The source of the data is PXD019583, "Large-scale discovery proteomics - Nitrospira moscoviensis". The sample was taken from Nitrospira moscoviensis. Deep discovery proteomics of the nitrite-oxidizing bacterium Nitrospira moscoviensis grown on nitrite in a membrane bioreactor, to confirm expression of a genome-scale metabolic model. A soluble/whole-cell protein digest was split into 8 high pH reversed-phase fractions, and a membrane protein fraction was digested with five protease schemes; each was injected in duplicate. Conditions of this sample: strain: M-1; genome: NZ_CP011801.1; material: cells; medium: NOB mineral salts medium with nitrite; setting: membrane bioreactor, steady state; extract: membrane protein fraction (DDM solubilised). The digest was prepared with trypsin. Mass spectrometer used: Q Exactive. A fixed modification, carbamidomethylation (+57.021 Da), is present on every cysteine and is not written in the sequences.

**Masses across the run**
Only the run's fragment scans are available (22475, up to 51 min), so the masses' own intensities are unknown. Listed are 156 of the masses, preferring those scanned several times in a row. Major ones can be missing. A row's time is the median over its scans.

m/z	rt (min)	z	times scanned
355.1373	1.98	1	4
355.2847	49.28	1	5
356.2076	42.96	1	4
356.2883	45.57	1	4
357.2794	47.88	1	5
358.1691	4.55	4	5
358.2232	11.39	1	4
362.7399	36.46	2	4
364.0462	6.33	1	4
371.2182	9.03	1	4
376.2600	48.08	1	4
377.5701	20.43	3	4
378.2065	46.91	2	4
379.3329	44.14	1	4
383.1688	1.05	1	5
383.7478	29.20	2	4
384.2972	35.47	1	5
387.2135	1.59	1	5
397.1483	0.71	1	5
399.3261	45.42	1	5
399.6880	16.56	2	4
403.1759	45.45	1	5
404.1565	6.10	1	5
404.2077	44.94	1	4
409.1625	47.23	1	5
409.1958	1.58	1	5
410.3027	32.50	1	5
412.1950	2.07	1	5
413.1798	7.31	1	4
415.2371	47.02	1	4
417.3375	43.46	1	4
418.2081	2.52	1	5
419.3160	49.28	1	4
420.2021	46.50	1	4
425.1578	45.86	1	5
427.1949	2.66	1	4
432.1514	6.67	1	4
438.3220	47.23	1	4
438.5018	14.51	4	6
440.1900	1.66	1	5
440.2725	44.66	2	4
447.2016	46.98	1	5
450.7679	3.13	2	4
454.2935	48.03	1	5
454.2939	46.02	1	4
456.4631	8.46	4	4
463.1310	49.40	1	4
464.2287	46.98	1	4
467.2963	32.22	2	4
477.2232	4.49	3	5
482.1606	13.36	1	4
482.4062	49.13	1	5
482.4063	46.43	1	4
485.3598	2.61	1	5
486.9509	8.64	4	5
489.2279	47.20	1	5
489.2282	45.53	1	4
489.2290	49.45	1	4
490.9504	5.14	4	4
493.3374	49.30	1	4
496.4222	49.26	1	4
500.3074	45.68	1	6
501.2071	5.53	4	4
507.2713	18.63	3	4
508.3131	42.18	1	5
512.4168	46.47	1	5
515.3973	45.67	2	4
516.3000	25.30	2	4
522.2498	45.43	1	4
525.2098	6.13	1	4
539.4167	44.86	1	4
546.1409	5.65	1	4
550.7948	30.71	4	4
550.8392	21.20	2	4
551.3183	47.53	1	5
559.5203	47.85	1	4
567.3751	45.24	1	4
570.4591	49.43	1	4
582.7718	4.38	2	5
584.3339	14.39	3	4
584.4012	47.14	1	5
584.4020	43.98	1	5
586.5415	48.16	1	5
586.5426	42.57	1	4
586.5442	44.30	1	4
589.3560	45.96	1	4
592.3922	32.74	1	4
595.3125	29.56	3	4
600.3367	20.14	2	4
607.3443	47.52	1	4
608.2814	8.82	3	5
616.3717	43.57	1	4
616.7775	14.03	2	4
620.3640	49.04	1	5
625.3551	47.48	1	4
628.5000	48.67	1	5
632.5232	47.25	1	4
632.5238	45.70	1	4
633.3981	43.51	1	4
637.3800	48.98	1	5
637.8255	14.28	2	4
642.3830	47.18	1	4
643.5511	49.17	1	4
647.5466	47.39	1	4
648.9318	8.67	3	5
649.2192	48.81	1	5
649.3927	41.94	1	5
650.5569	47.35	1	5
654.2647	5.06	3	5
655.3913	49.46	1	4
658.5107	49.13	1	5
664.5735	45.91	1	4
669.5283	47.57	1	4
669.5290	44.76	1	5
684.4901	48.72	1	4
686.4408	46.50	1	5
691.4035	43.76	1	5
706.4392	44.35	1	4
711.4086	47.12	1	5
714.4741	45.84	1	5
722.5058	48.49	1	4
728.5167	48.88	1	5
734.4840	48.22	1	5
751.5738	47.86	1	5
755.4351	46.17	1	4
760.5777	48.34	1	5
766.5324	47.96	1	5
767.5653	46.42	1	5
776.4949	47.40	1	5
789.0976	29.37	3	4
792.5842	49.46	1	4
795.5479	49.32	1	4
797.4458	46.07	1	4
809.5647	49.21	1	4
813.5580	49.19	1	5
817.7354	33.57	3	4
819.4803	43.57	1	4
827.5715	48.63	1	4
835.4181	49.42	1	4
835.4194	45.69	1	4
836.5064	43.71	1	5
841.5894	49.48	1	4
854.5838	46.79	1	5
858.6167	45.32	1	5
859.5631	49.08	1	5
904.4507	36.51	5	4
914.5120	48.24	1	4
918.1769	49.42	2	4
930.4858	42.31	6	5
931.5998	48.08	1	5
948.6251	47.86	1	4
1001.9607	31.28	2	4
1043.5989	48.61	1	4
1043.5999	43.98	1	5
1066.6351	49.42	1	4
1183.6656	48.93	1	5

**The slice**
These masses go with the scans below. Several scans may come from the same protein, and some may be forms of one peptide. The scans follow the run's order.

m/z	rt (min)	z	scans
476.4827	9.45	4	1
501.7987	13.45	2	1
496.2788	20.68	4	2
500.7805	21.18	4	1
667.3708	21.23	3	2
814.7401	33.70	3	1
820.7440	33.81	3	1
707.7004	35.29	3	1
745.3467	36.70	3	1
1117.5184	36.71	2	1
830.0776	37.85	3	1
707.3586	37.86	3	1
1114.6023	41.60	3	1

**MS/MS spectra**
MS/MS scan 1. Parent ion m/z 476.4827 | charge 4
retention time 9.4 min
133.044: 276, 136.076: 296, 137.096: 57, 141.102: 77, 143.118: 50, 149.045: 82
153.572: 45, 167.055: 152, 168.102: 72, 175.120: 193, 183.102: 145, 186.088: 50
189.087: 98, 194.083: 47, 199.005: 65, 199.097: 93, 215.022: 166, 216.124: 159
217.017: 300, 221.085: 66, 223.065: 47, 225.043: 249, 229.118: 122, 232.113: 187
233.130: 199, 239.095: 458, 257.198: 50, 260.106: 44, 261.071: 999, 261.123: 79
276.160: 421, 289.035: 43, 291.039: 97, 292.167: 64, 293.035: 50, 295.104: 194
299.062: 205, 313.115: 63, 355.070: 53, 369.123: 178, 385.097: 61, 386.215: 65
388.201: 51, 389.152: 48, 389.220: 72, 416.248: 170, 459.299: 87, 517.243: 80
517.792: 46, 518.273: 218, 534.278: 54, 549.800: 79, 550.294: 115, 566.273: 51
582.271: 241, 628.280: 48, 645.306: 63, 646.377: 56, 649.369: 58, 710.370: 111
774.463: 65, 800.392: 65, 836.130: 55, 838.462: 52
Ion assignments: y1 (175.120), y4 (582.271), y5 (710.370), y6 (838.462), y8++ (549.800), b3 (388.201), b4 (517.243), b5 (645.306), y4-CH4SO (518.273), y6-CH4SO (774.463), y8-CH4SO++ (517.792), b3-NH3++ (186.088), b5-NH3 (628.280), C(cam) immonium (133.044), Y immonium (136.076)
Top candidate: KCVEQCPYKKPM(ox)YR, probability 0.99
From: Putative Nitrite oxidoreductase, beta subunit (NITMOv2_4533, A0A0K2GJX9)

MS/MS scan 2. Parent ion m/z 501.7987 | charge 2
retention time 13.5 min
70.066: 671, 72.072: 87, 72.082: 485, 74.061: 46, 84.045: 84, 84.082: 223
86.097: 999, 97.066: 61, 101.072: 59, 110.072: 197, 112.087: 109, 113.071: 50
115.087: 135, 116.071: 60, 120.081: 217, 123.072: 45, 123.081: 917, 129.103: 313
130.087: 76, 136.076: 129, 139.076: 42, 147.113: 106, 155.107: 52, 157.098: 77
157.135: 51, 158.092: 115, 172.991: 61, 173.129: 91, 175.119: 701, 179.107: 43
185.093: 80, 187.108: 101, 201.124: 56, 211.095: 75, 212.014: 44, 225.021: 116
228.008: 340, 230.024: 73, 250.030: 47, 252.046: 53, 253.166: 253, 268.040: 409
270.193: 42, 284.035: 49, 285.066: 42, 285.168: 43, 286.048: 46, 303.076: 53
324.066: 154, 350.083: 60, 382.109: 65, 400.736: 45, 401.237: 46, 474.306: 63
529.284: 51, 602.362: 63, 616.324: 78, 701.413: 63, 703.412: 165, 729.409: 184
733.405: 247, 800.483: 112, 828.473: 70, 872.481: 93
Ion assignments: y1 (175.119), y4 (474.306), y5 (602.362), y6 (733.405), b2 (270.193), b3 (401.237), b5 (616.324), b6 (729.409), b7 (828.473), y1-NH3 (158.092), y7-NH3 (872.481), b2-NH3 (253.166), a6 (701.413), a7 (800.483), V immonium (72.082), Q-NH3 immonium (84.045), L/I immonium (86.097), Q immonium (101.072), R-NH3 immonium (112.087)
Top candidate: IRMQSLVR, probability 0.99
From: Putative Nitrite oxidoreductase, beta subunit (NITMOv2_4533, A0A0K2GJX9)

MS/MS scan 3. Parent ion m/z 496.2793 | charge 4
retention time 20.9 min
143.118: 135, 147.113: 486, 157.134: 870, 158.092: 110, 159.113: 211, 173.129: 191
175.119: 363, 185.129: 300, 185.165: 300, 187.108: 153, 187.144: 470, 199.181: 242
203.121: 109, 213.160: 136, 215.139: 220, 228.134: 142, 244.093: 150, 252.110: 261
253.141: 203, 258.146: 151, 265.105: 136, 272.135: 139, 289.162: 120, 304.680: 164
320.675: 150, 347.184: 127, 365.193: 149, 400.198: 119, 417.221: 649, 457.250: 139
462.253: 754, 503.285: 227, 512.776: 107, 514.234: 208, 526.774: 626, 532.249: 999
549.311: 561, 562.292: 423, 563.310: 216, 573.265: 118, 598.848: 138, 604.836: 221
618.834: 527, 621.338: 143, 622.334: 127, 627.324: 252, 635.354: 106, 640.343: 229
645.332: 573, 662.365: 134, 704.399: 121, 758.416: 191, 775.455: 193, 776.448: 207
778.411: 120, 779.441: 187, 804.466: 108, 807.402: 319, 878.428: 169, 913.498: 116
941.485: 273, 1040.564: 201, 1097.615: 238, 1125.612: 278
Ion assignments: y1 (175.119), y2 (289.162), y3 (417.221), y4 (532.249), y5 (645.332), y6 (758.416), y11++ (627.324), b2 (185.129), b10 (1125.612), b10++ (563.310), y1-NH3 (158.092), y2-NH3 (272.135), y3-NH3 (400.198), y4-H2O (514.234), a2 (157.134), a10 (1097.615)
Top candidate: AIYKRPED(-h2o)GIVLIDQNR, probability 0.65; alternatively AIYKRPE(-h2o)DGIVLIDQNR, probability 0.20
From: Putative Nitrite oxidoreductase, beta subunit (NITMOv2_4533, A0A0K2GJX9)

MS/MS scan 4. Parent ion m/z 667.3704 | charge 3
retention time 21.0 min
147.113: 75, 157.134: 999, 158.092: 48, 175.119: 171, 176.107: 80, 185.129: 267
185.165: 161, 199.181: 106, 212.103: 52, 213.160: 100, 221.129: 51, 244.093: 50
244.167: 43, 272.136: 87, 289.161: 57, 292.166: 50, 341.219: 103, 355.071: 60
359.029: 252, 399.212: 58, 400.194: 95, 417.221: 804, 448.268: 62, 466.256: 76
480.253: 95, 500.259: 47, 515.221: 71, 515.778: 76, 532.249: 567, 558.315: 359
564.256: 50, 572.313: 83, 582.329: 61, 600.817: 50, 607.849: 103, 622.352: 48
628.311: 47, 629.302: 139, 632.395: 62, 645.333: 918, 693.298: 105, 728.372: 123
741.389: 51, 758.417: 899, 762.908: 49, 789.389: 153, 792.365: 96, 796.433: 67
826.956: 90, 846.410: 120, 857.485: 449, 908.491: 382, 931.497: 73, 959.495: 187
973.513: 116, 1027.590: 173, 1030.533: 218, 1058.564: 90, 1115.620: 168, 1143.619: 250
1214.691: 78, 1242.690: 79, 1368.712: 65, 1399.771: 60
Ion assignments: y1 (175.119), y2 (289.161), y3 (417.221), y4 (532.249), y5 (645.333), y6 (758.417), y7 (857.485), y9 (1027.590), y12 (1368.712), y13++ (762.908), y14++ (826.956), y15++ (908.491), b2 (185.129), b5 (632.395), b8 (973.513), b9 (1030.533), b10 (1143.619), b10++ (572.313), b11 (1242.690), y1-NH3 (158.092), y2-NH3 (272.136), y3-H2O (399.212), y3-NH3 (400.194), y4-NH3 (515.221), y5-NH3 (628.311), y6-NH3 (741.389), a2 (157.134), a10 (1115.620), a11 (1214.691), int IV-CO (185.165), int IV (213.160), int DQ (244.093), int YK (292.166), int YKR (448.268)
Top candidate: AIYKRPEDGIVLIDQNR, probability 0.99
From: Putative Nitrite oxidoreductase, beta subunit (NITMOv2_4533, A0A0K2GJX9)

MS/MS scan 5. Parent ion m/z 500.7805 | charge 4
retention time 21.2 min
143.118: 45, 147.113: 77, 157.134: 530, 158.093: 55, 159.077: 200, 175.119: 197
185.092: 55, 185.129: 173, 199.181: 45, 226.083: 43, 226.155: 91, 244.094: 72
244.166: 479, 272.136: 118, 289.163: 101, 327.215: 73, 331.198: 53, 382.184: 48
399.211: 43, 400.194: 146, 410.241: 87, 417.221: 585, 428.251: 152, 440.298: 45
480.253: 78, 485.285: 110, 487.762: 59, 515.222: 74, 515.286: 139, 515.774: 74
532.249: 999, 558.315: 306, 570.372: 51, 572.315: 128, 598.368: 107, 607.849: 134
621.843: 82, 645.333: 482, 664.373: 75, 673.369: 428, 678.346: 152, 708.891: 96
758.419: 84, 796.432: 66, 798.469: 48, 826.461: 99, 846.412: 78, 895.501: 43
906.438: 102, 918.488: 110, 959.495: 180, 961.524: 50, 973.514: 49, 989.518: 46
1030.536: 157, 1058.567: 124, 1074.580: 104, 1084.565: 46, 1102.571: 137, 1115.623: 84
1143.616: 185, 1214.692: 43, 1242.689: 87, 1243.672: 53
The same neutral mass as scan 4, at another charge and at about the same time. Recurring here: that scan's b10++, b11, y1, y2, y3, y4, y5 and y6.
Ion assignments: y1 (175.119), y2 (289.163), y3 (417.221), y4 (532.249), y5 (645.333), y6 (758.419), b2 (185.129), b8 (973.514), b9 (1030.536), b9++ (515.774), b10 (1143.616), b10++ (572.315), b11 (1242.689), b11++ (621.843), y1-NH3 (158.093), y2-NH3 (272.136), y3-H2O (399.211), y3-NH3 (400.194), y4-NH3 (515.222), a2 (157.134), a10 (1115.623), a11 (1214.692), int DQ (244.094)
Top candidate: AIYKRPEDGIVLIDQNR, probability 0.99
From: Putative Nitrite oxidoreductase, beta subunit (NITMOv2_4533, A0A0K2GJX9)

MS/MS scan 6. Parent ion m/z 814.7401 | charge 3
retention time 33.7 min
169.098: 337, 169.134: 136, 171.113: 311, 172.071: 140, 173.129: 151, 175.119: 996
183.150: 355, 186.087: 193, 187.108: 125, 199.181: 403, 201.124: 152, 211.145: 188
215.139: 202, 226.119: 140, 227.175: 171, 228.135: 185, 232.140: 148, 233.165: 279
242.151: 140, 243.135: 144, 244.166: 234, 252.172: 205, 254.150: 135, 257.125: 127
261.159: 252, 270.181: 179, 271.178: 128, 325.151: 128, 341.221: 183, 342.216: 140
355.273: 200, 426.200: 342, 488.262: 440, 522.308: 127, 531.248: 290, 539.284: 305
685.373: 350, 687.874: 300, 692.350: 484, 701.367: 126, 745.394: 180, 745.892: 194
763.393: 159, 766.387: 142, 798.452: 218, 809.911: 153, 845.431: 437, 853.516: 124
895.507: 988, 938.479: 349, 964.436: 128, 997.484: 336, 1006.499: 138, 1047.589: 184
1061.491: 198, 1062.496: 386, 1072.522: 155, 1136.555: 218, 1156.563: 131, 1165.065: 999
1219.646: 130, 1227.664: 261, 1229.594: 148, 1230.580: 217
Ion assignments: y1 (175.119), y4 (522.308), y5 (685.373), y6 (798.452), y7 (895.507), y10++ (687.874), y11++ (745.394), y12++ (809.911), y13++ (845.431), y14++ (938.479), y18++ (1136.555), y19++ (1165.065), b2 (171.113), y2-NH3 (271.178), y3-NH3 (342.216), y19-NH3++ (1156.563), y11++ isotope (745.892)
Top candidate: IGED(-h2o)GLWAEDRWHPLYYAIR, probability 0.70; alternatively IGE(-h2o)DGLWAEDRWHPLYYAIR, probability 0.20
From: Putative Nitrite oxidoreductase, beta subunit (NITMOv2_4533, A0A0K2GJX9)

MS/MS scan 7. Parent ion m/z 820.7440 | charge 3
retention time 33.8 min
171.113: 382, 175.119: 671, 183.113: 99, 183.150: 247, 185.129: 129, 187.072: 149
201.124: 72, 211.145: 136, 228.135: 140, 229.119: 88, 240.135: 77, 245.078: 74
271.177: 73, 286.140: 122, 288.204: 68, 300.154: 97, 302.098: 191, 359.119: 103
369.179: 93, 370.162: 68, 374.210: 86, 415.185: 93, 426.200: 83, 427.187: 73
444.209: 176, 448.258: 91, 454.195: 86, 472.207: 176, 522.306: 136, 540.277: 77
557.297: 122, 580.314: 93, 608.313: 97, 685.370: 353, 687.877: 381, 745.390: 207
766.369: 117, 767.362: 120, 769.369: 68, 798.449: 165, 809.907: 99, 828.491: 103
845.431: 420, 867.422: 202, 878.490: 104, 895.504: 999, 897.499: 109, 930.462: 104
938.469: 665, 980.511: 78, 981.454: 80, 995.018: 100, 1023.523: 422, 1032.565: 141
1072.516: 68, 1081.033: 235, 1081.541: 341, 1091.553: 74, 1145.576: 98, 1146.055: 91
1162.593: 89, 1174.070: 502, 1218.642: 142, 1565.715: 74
Ion assignments: y1 (175.119), y2 (288.204), y4 (522.306), y5 (685.370), y6 (798.449), y7 (895.504), y7++ (448.258), y8 (1032.565), y9 (1218.642), y10++ (687.877), y11++ (745.390), y12++ (809.907), y13++ (845.431), y14++ (938.469), y15++ (995.018), y16++ (1023.523), y17++ (1081.033), y19++ (1174.070), b2 (171.113), b3 (300.154), b4 (415.185), b5 (472.207), b13 (1565.715), y2-NH3 (271.177), y7-NH3 (878.490), y17-NH3++ (1072.516), b5-H2O (454.195), a5 (444.209), int PL-CO (183.150), int AI (185.129), int GE (187.072), int PL (211.145), int ED (245.078), int DGL (286.140), int GED (302.098), int GEDG (359.119), int PLY (374.210), int PLYYA (608.313), y17++ isotope (1081.541)
Top candidate: IGEDGLWAEDRWHPLYYAIR, probability 0.99
From: Putative Nitrite oxidoreductase, beta subunit (NITMOv2_4533, A0A0K2GJX9)

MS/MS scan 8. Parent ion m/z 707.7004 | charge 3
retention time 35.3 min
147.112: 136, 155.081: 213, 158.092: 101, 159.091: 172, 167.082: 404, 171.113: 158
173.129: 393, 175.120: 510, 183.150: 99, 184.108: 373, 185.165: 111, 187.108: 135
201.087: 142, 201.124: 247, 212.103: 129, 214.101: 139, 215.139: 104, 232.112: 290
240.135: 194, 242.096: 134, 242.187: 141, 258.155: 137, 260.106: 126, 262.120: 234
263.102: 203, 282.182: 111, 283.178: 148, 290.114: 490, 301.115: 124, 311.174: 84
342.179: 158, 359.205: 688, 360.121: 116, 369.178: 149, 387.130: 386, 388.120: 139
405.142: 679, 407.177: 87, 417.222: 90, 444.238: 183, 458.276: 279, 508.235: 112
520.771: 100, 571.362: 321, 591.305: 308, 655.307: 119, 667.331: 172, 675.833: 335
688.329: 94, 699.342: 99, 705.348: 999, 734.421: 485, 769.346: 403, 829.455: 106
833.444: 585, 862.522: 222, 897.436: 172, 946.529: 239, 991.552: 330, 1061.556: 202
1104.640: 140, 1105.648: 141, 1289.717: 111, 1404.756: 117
Ion assignments: y1 (175.120), y3 (359.205), y4 (458.276), y5 (571.362), y6 (734.421), y7 (862.522), y8 (991.552), y9 (1104.640), y11 (1289.717), y12 (1404.756), y15++ (829.455), b2 (260.106), b3 (407.177), y1-NH3 (158.092), y3-NH3 (342.179), b2-H2O (242.096), b7-H2O (699.342), a2 (232.112), int GPG (212.103), int DNA (301.115), int GPGV (311.174), int PGVD (369.178), y9 isotope (1105.648)
Top candidate: QMFGPGVDNAIEKYLVPSR, probability 0.99
From: Putative Nitrite oxidoreductase, beta subunit (NITMOv2_4533, A0A0K2GJX9)

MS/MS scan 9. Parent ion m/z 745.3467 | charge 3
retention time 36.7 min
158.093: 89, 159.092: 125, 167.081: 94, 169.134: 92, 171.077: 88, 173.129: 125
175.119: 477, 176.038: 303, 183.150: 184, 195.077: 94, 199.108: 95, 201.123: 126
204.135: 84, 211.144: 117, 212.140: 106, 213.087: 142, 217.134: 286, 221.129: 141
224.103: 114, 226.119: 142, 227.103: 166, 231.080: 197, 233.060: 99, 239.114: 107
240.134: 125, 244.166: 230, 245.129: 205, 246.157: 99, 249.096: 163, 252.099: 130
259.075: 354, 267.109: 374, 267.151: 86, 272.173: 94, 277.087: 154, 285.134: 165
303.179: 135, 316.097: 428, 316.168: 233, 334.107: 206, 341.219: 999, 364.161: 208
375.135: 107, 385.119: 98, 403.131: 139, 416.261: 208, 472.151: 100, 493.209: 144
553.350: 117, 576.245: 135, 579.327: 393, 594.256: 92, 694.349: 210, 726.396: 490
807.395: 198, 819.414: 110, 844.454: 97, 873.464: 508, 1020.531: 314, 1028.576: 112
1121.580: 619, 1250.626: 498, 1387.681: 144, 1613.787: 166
Ion assignments: y1 (175.119), y2 (303.179), y3 (416.261), y4 (579.327), y5 (726.396), y6 (873.464), y7 (1020.531), y8 (1121.580), y9 (1250.626), y10 (1387.681), y10++ (694.349), y12 (1613.787), y12++ (807.395), b1 (176.038), b2 (277.087), b3 (334.107), y1-NH3 (158.093), b2-CH4SO (213.087), b2-H2O (259.075), b3-H2O (316.097), b4-H2O (403.131), int SL-CO (173.129), int LP-CO (183.150), int PE-CO (199.108), int SL (201.123), int LP (211.144), int PE (227.103), int EH-CO (239.114), int EH (267.109), int PEH (364.161), int PEHE (493.209), int PEHET (594.256)
Top candidate: (fo)-M(ox)TGSSLPEHETFFFYLQR, probability 0.90
From: Putative Nitrite oxidoreductase, beta subunit (NITMOv2_4533, A0A0K2GJX9)

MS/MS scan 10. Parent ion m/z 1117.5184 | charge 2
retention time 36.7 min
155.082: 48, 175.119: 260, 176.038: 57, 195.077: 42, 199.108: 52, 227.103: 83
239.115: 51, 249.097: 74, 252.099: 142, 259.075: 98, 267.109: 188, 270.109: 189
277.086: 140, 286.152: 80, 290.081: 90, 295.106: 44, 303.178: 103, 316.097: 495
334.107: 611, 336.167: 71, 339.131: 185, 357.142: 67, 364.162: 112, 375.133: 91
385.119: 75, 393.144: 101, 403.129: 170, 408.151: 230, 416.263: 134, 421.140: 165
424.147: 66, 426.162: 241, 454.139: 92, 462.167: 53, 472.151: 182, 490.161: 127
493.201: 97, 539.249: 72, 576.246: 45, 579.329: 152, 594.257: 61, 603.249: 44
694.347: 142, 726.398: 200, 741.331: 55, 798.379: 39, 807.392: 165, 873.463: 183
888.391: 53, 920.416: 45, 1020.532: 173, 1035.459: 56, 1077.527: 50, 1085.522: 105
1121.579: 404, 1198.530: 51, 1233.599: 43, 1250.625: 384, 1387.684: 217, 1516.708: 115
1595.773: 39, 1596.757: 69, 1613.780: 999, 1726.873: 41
Same neutral mass as scan 9, at another charge and at about the same time. Recurring here: that scan's y6, y7, y8, y9, y10, y10++, y12 and y12++.
Ion assignments: y1 (175.119), y2 (303.178), y3 (416.263), y4 (579.329), y5 (726.398), y6 (873.463), y7 (1020.532), y8 (1121.579), y9 (1250.625), y10 (1387.684), y10++ (694.347), y12 (1613.780), y12++ (807.392), y13 (1726.873), b1 (176.038), b2 (277.086), b3 (334.107), b4 (421.140), y2-NH3 (286.152), y9-NH3 (1233.599), y12-H2O (1595.773), y12-NH3 (1596.757), b2-H2O (259.075), b3-CH4SO (270.109), b3-H2O (316.097), b4-CH4SO (357.142), b4-H2O (403.129), b5-H2O (490.161), b6-H2O (603.249), b9-CH4SO (920.416), a4 (393.144), p-CH4SO++ (1085.522), int PE-CO (199.108), int PE (227.103), int EH-CO (239.115), int EH-H2O (249.097), int EH (267.109), int PEH (364.162), int PEHET (594.257)
Top candidate: (fo)-M(ox)TGSSLPEHETFFFYLQR, probability 0.90
From: Putative Nitrite oxidoreductase, beta subunit (NITMOv2_4533, A0A0K2GJX9)

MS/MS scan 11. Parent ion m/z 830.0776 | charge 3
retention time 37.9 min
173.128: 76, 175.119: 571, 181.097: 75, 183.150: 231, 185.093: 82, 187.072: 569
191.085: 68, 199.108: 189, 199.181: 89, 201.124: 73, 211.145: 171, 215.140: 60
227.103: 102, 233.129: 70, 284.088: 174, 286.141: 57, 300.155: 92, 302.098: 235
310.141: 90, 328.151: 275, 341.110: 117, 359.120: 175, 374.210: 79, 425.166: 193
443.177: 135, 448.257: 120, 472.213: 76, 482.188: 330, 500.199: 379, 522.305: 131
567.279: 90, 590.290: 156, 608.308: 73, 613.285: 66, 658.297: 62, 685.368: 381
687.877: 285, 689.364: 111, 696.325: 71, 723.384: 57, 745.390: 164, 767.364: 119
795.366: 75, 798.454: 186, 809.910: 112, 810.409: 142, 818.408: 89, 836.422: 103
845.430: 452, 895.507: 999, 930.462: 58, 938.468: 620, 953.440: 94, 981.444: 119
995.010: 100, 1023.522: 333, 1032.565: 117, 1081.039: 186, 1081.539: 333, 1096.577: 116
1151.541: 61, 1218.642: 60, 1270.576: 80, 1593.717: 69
Against scan 7, this peptide measures about 28.00 Da heavier. Shared peaks include scan 7's y10++, y11++, y12++, y13++, y14++, y15++, y16++ and y17++. Moved by the same mass: scan 7's b2 to 199.108, b3 to 328.151, b4 to 443.177, b5 to 500.199, b13 to 1593.717.
Ion assignments: y1 (175.119), y4 (522.305), y5 (685.368), y6 (798.454), y7 (895.507), y7++ (448.257), y8 (1032.565), y9 (1218.642), y10++ (687.877), y11++ (745.390), y12++ (809.910), y13++ (845.430), y14++ (938.468), y15++ (995.010), y16++ (1023.522), y17++ (1081.039), b2 (199.108), b3 (328.151), b4 (443.177), b5 (500.199), b6 (613.285), b11 (1270.576), b13 (1593.717), y13-H2O++ (836.422), b2-H2O (181.097), b3-H2O (310.141), b4-H2O (425.166), b5-H2O (482.188), a3 (300.155), int PL-CO (183.150), int GE (187.072), int PL (211.145), int GED-H2O (284.088), int DGL (286.141), int GED (302.098), int GEDG (359.120), int PLY (374.210), int AEDR (472.213), int PLYYA (608.308), y12++ isotope (810.409), y17++ isotope (1081.539)
Top candidate: (fo)-IGEDGLWAEDRWHPLYYAIR, probability 0.90
From: Putative Nitrite oxidoreductase, beta subunit (NITMOv2_4533, A0A0K2GJX9)

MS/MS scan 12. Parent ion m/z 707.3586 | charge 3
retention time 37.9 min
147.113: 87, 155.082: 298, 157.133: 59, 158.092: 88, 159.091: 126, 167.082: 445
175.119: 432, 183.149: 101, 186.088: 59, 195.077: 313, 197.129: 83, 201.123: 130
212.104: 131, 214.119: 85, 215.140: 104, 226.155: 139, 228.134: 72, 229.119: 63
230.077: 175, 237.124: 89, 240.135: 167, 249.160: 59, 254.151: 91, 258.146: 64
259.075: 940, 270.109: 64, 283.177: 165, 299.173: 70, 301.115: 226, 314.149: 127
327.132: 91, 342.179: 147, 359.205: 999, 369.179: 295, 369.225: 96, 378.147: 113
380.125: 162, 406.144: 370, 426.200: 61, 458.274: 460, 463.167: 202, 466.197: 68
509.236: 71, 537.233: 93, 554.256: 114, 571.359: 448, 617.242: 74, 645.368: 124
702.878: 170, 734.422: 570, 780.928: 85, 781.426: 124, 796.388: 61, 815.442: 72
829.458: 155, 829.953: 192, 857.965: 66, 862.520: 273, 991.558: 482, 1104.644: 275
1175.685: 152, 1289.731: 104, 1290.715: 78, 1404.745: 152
Relative to scan 8, this peptide measures about 1.03 Da lighter. Shared peaks include scan 8's y5, y6, y7, y8, y9, y11, y12 and y15++. Shifted by that mass: that scan's b2 to 259.075, b3 to 406.144.
Ion assignments: y1 (175.119), y3 (359.205), y4 (458.274), y5 (571.359), y6 (734.422), y7 (862.520), y8 (991.558), y9 (1104.644), y10 (1175.685), y11 (1289.731), y11++ (645.368), y12 (1404.745), y12++ (702.878), y14++ (780.928), y15++ (829.458), y16++ (857.965), b2 (259.075), b3 (406.144), b4 (463.167), b6 (617.242), y1-NH3 (158.092), y3-NH3 (342.179), b2-CH4SO (195.077), a3 (378.147), int GP (155.082), int NA (186.088), int VP (197.129), int GPG (212.104), int DN (230.077), int EK-H2O (240.135), int PGV (254.151), int EK (258.146), int NAI (299.173), int DNA (301.115), int PGVD (369.179), int PGVDNA (554.256), y14++ isotope (781.426), y15++ isotope (829.953)
Top candidate: (pyro)-QM(ox)FGPGVDNAIEKYLVPSR, probability 0.99
From: Putative Nitrite oxidoreductase, beta subunit (NITMOv2_4533, A0A0K2GJX9)

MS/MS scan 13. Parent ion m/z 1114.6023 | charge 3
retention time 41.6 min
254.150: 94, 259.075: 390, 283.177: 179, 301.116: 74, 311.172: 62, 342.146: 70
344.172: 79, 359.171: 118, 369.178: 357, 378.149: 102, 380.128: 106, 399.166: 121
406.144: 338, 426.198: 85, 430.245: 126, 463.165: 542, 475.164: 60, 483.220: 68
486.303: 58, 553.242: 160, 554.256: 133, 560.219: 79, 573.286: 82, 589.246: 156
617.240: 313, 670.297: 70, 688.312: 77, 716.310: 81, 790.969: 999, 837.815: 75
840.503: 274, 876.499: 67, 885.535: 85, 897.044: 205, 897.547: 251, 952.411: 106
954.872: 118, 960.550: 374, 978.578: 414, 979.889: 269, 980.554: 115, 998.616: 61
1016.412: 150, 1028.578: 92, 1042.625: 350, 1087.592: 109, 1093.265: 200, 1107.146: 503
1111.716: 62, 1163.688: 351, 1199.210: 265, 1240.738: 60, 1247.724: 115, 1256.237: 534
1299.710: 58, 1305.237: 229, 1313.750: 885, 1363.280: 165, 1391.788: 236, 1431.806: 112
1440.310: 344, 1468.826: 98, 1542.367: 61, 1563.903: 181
Compared with scan 12, this peptide measures about 1221.73 Da heavier. Shared peaks include scan 12's b2, b3, b4 and b6. Moved by the same mass, divided by the ion's charge: that scan's y11++ to 1256.237 (y21++ here), y12++ to 1313.750 (y22++ here), y14++ to 1391.788 (y24++ here), y15++ to 1440.310 (y25++ here), y16++ to 1468.826 (y26++ here).
Ion assignments: y7 (885.535), y8 (998.616), y10 (1240.738), y13++ (790.969), y14++ (840.503), y15++ (897.044), y16++ (978.578), y17++ (1042.625), y18++ (1107.146), y19++ (1163.688), y20++ (1199.210), y21++ (1256.237), y22++ (1313.750), y23++ (1363.280), y24++ (1391.788), y25++ (1440.310), y26++ (1468.826), y27++ (1542.367), y27+++ (1028.578), b2 (259.075), b3 (406.144), b4 (463.165), b5 (560.219), b6 (617.240), b7 (716.310), b10 (1016.412), y2-NH3 (344.172), y13-NH3 (1563.903), y21-NH3++ (1247.724), y22-NH3++ (1305.237), y25-NH3++ (1431.806), b3-CH4SO (342.146), b4-CH4SO (399.166), b6-CH4SO (553.242), a3 (378.149), a6 (589.246), a7 (688.312), p-CH4SO+++ (1093.265), int PGV (254.150), int DNA (301.116), int GPGV (311.172), int FGPG (359.171), int PGVD (369.178), int PGVDN (483.220), int PGVDNA (554.256), y15++ isotope (897.547)
Top candidate: (pyro)-QM(ox)FGPGVDNAIEKYLVPSRELLAVLQLWR, probability 0.99
From: Putative Nitrite oxidoreductase, beta subunit (NITMOv2_4533, A0A0K2GJX9)

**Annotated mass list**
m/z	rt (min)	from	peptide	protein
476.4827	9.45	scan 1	KCVEQCPYKKPM(ox)YR	Putative Nitrite oxidoreductase, beta subunit (A0A0K2GJX9)
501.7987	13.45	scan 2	IRMQSLVR	Putative Nitrite oxidoreductase, beta subunit (A0A0K2GJX9)
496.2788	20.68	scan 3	AIYKRPED(-h2o)GIVLIDQNR (site uncertain)	Putative Nitrite oxidoreductase, beta subunit (A0A0K2GJX9)
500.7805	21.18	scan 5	AIYKRPEDGIVLIDQNR	Putative Nitrite oxidoreductase, beta subunit (A0A0K2GJX9)
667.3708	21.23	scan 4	AIYKRPEDGIVLIDQNR	Putative Nitrite oxidoreductase, beta subunit (A0A0K2GJX9)
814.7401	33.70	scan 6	IGED(-h2o)GLWAEDRWHPLYYAIR (site uncertain)	Putative Nitrite oxidoreductase, beta subunit (A0A0K2GJX9)
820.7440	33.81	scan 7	IGEDGLWAEDRWHPLYYAIR	Putative Nitrite oxidoreductase, beta subunit (A0A0K2GJX9)
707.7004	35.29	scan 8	QMFGPGVDNAIEKYLVPSR	Putative Nitrite oxidoreductase, beta subunit (A0A0K2GJX9)
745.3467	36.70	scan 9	(fo)-M(ox)TGSSLPEHETFFFYLQR	Putative Nitrite oxidoreductase, beta subunit (A0A0K2GJX9)
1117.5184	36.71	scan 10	(fo)-M(ox)TGSSLPEHETFFFYLQR	Putative Nitrite oxidoreductase, beta subunit (A0A0K2GJX9)
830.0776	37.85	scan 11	(fo)-IGEDGLWAEDRWHPLYYAIR	Putative Nitrite oxidoreductase, beta subunit (A0A0K2GJX9)
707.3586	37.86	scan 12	(pyro)-QM(ox)FGPGVDNAIEKYLVPSR	Putative Nitrite oxidoreductase, beta subunit (A0A0K2GJX9)
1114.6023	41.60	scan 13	(pyro)-QM(ox)FGPGVDNAIEKYLVPSRELLAVLQLWR	Putative Nitrite oxidoreductase, beta subunit (A0A0K2GJX9)

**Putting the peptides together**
- Scans 1, 2, 3, 4, 5, 6, 7, 8, 9, 10, 11, 12 and 13: 7 peptides of Putative Nitrite oxidoreductase, beta subunit (NITMOv2_4533, A0A0K2GJX9). These scans cover residues 167-184, 202-218, 224-237, 277-304 and 337-365 of its 429 residues.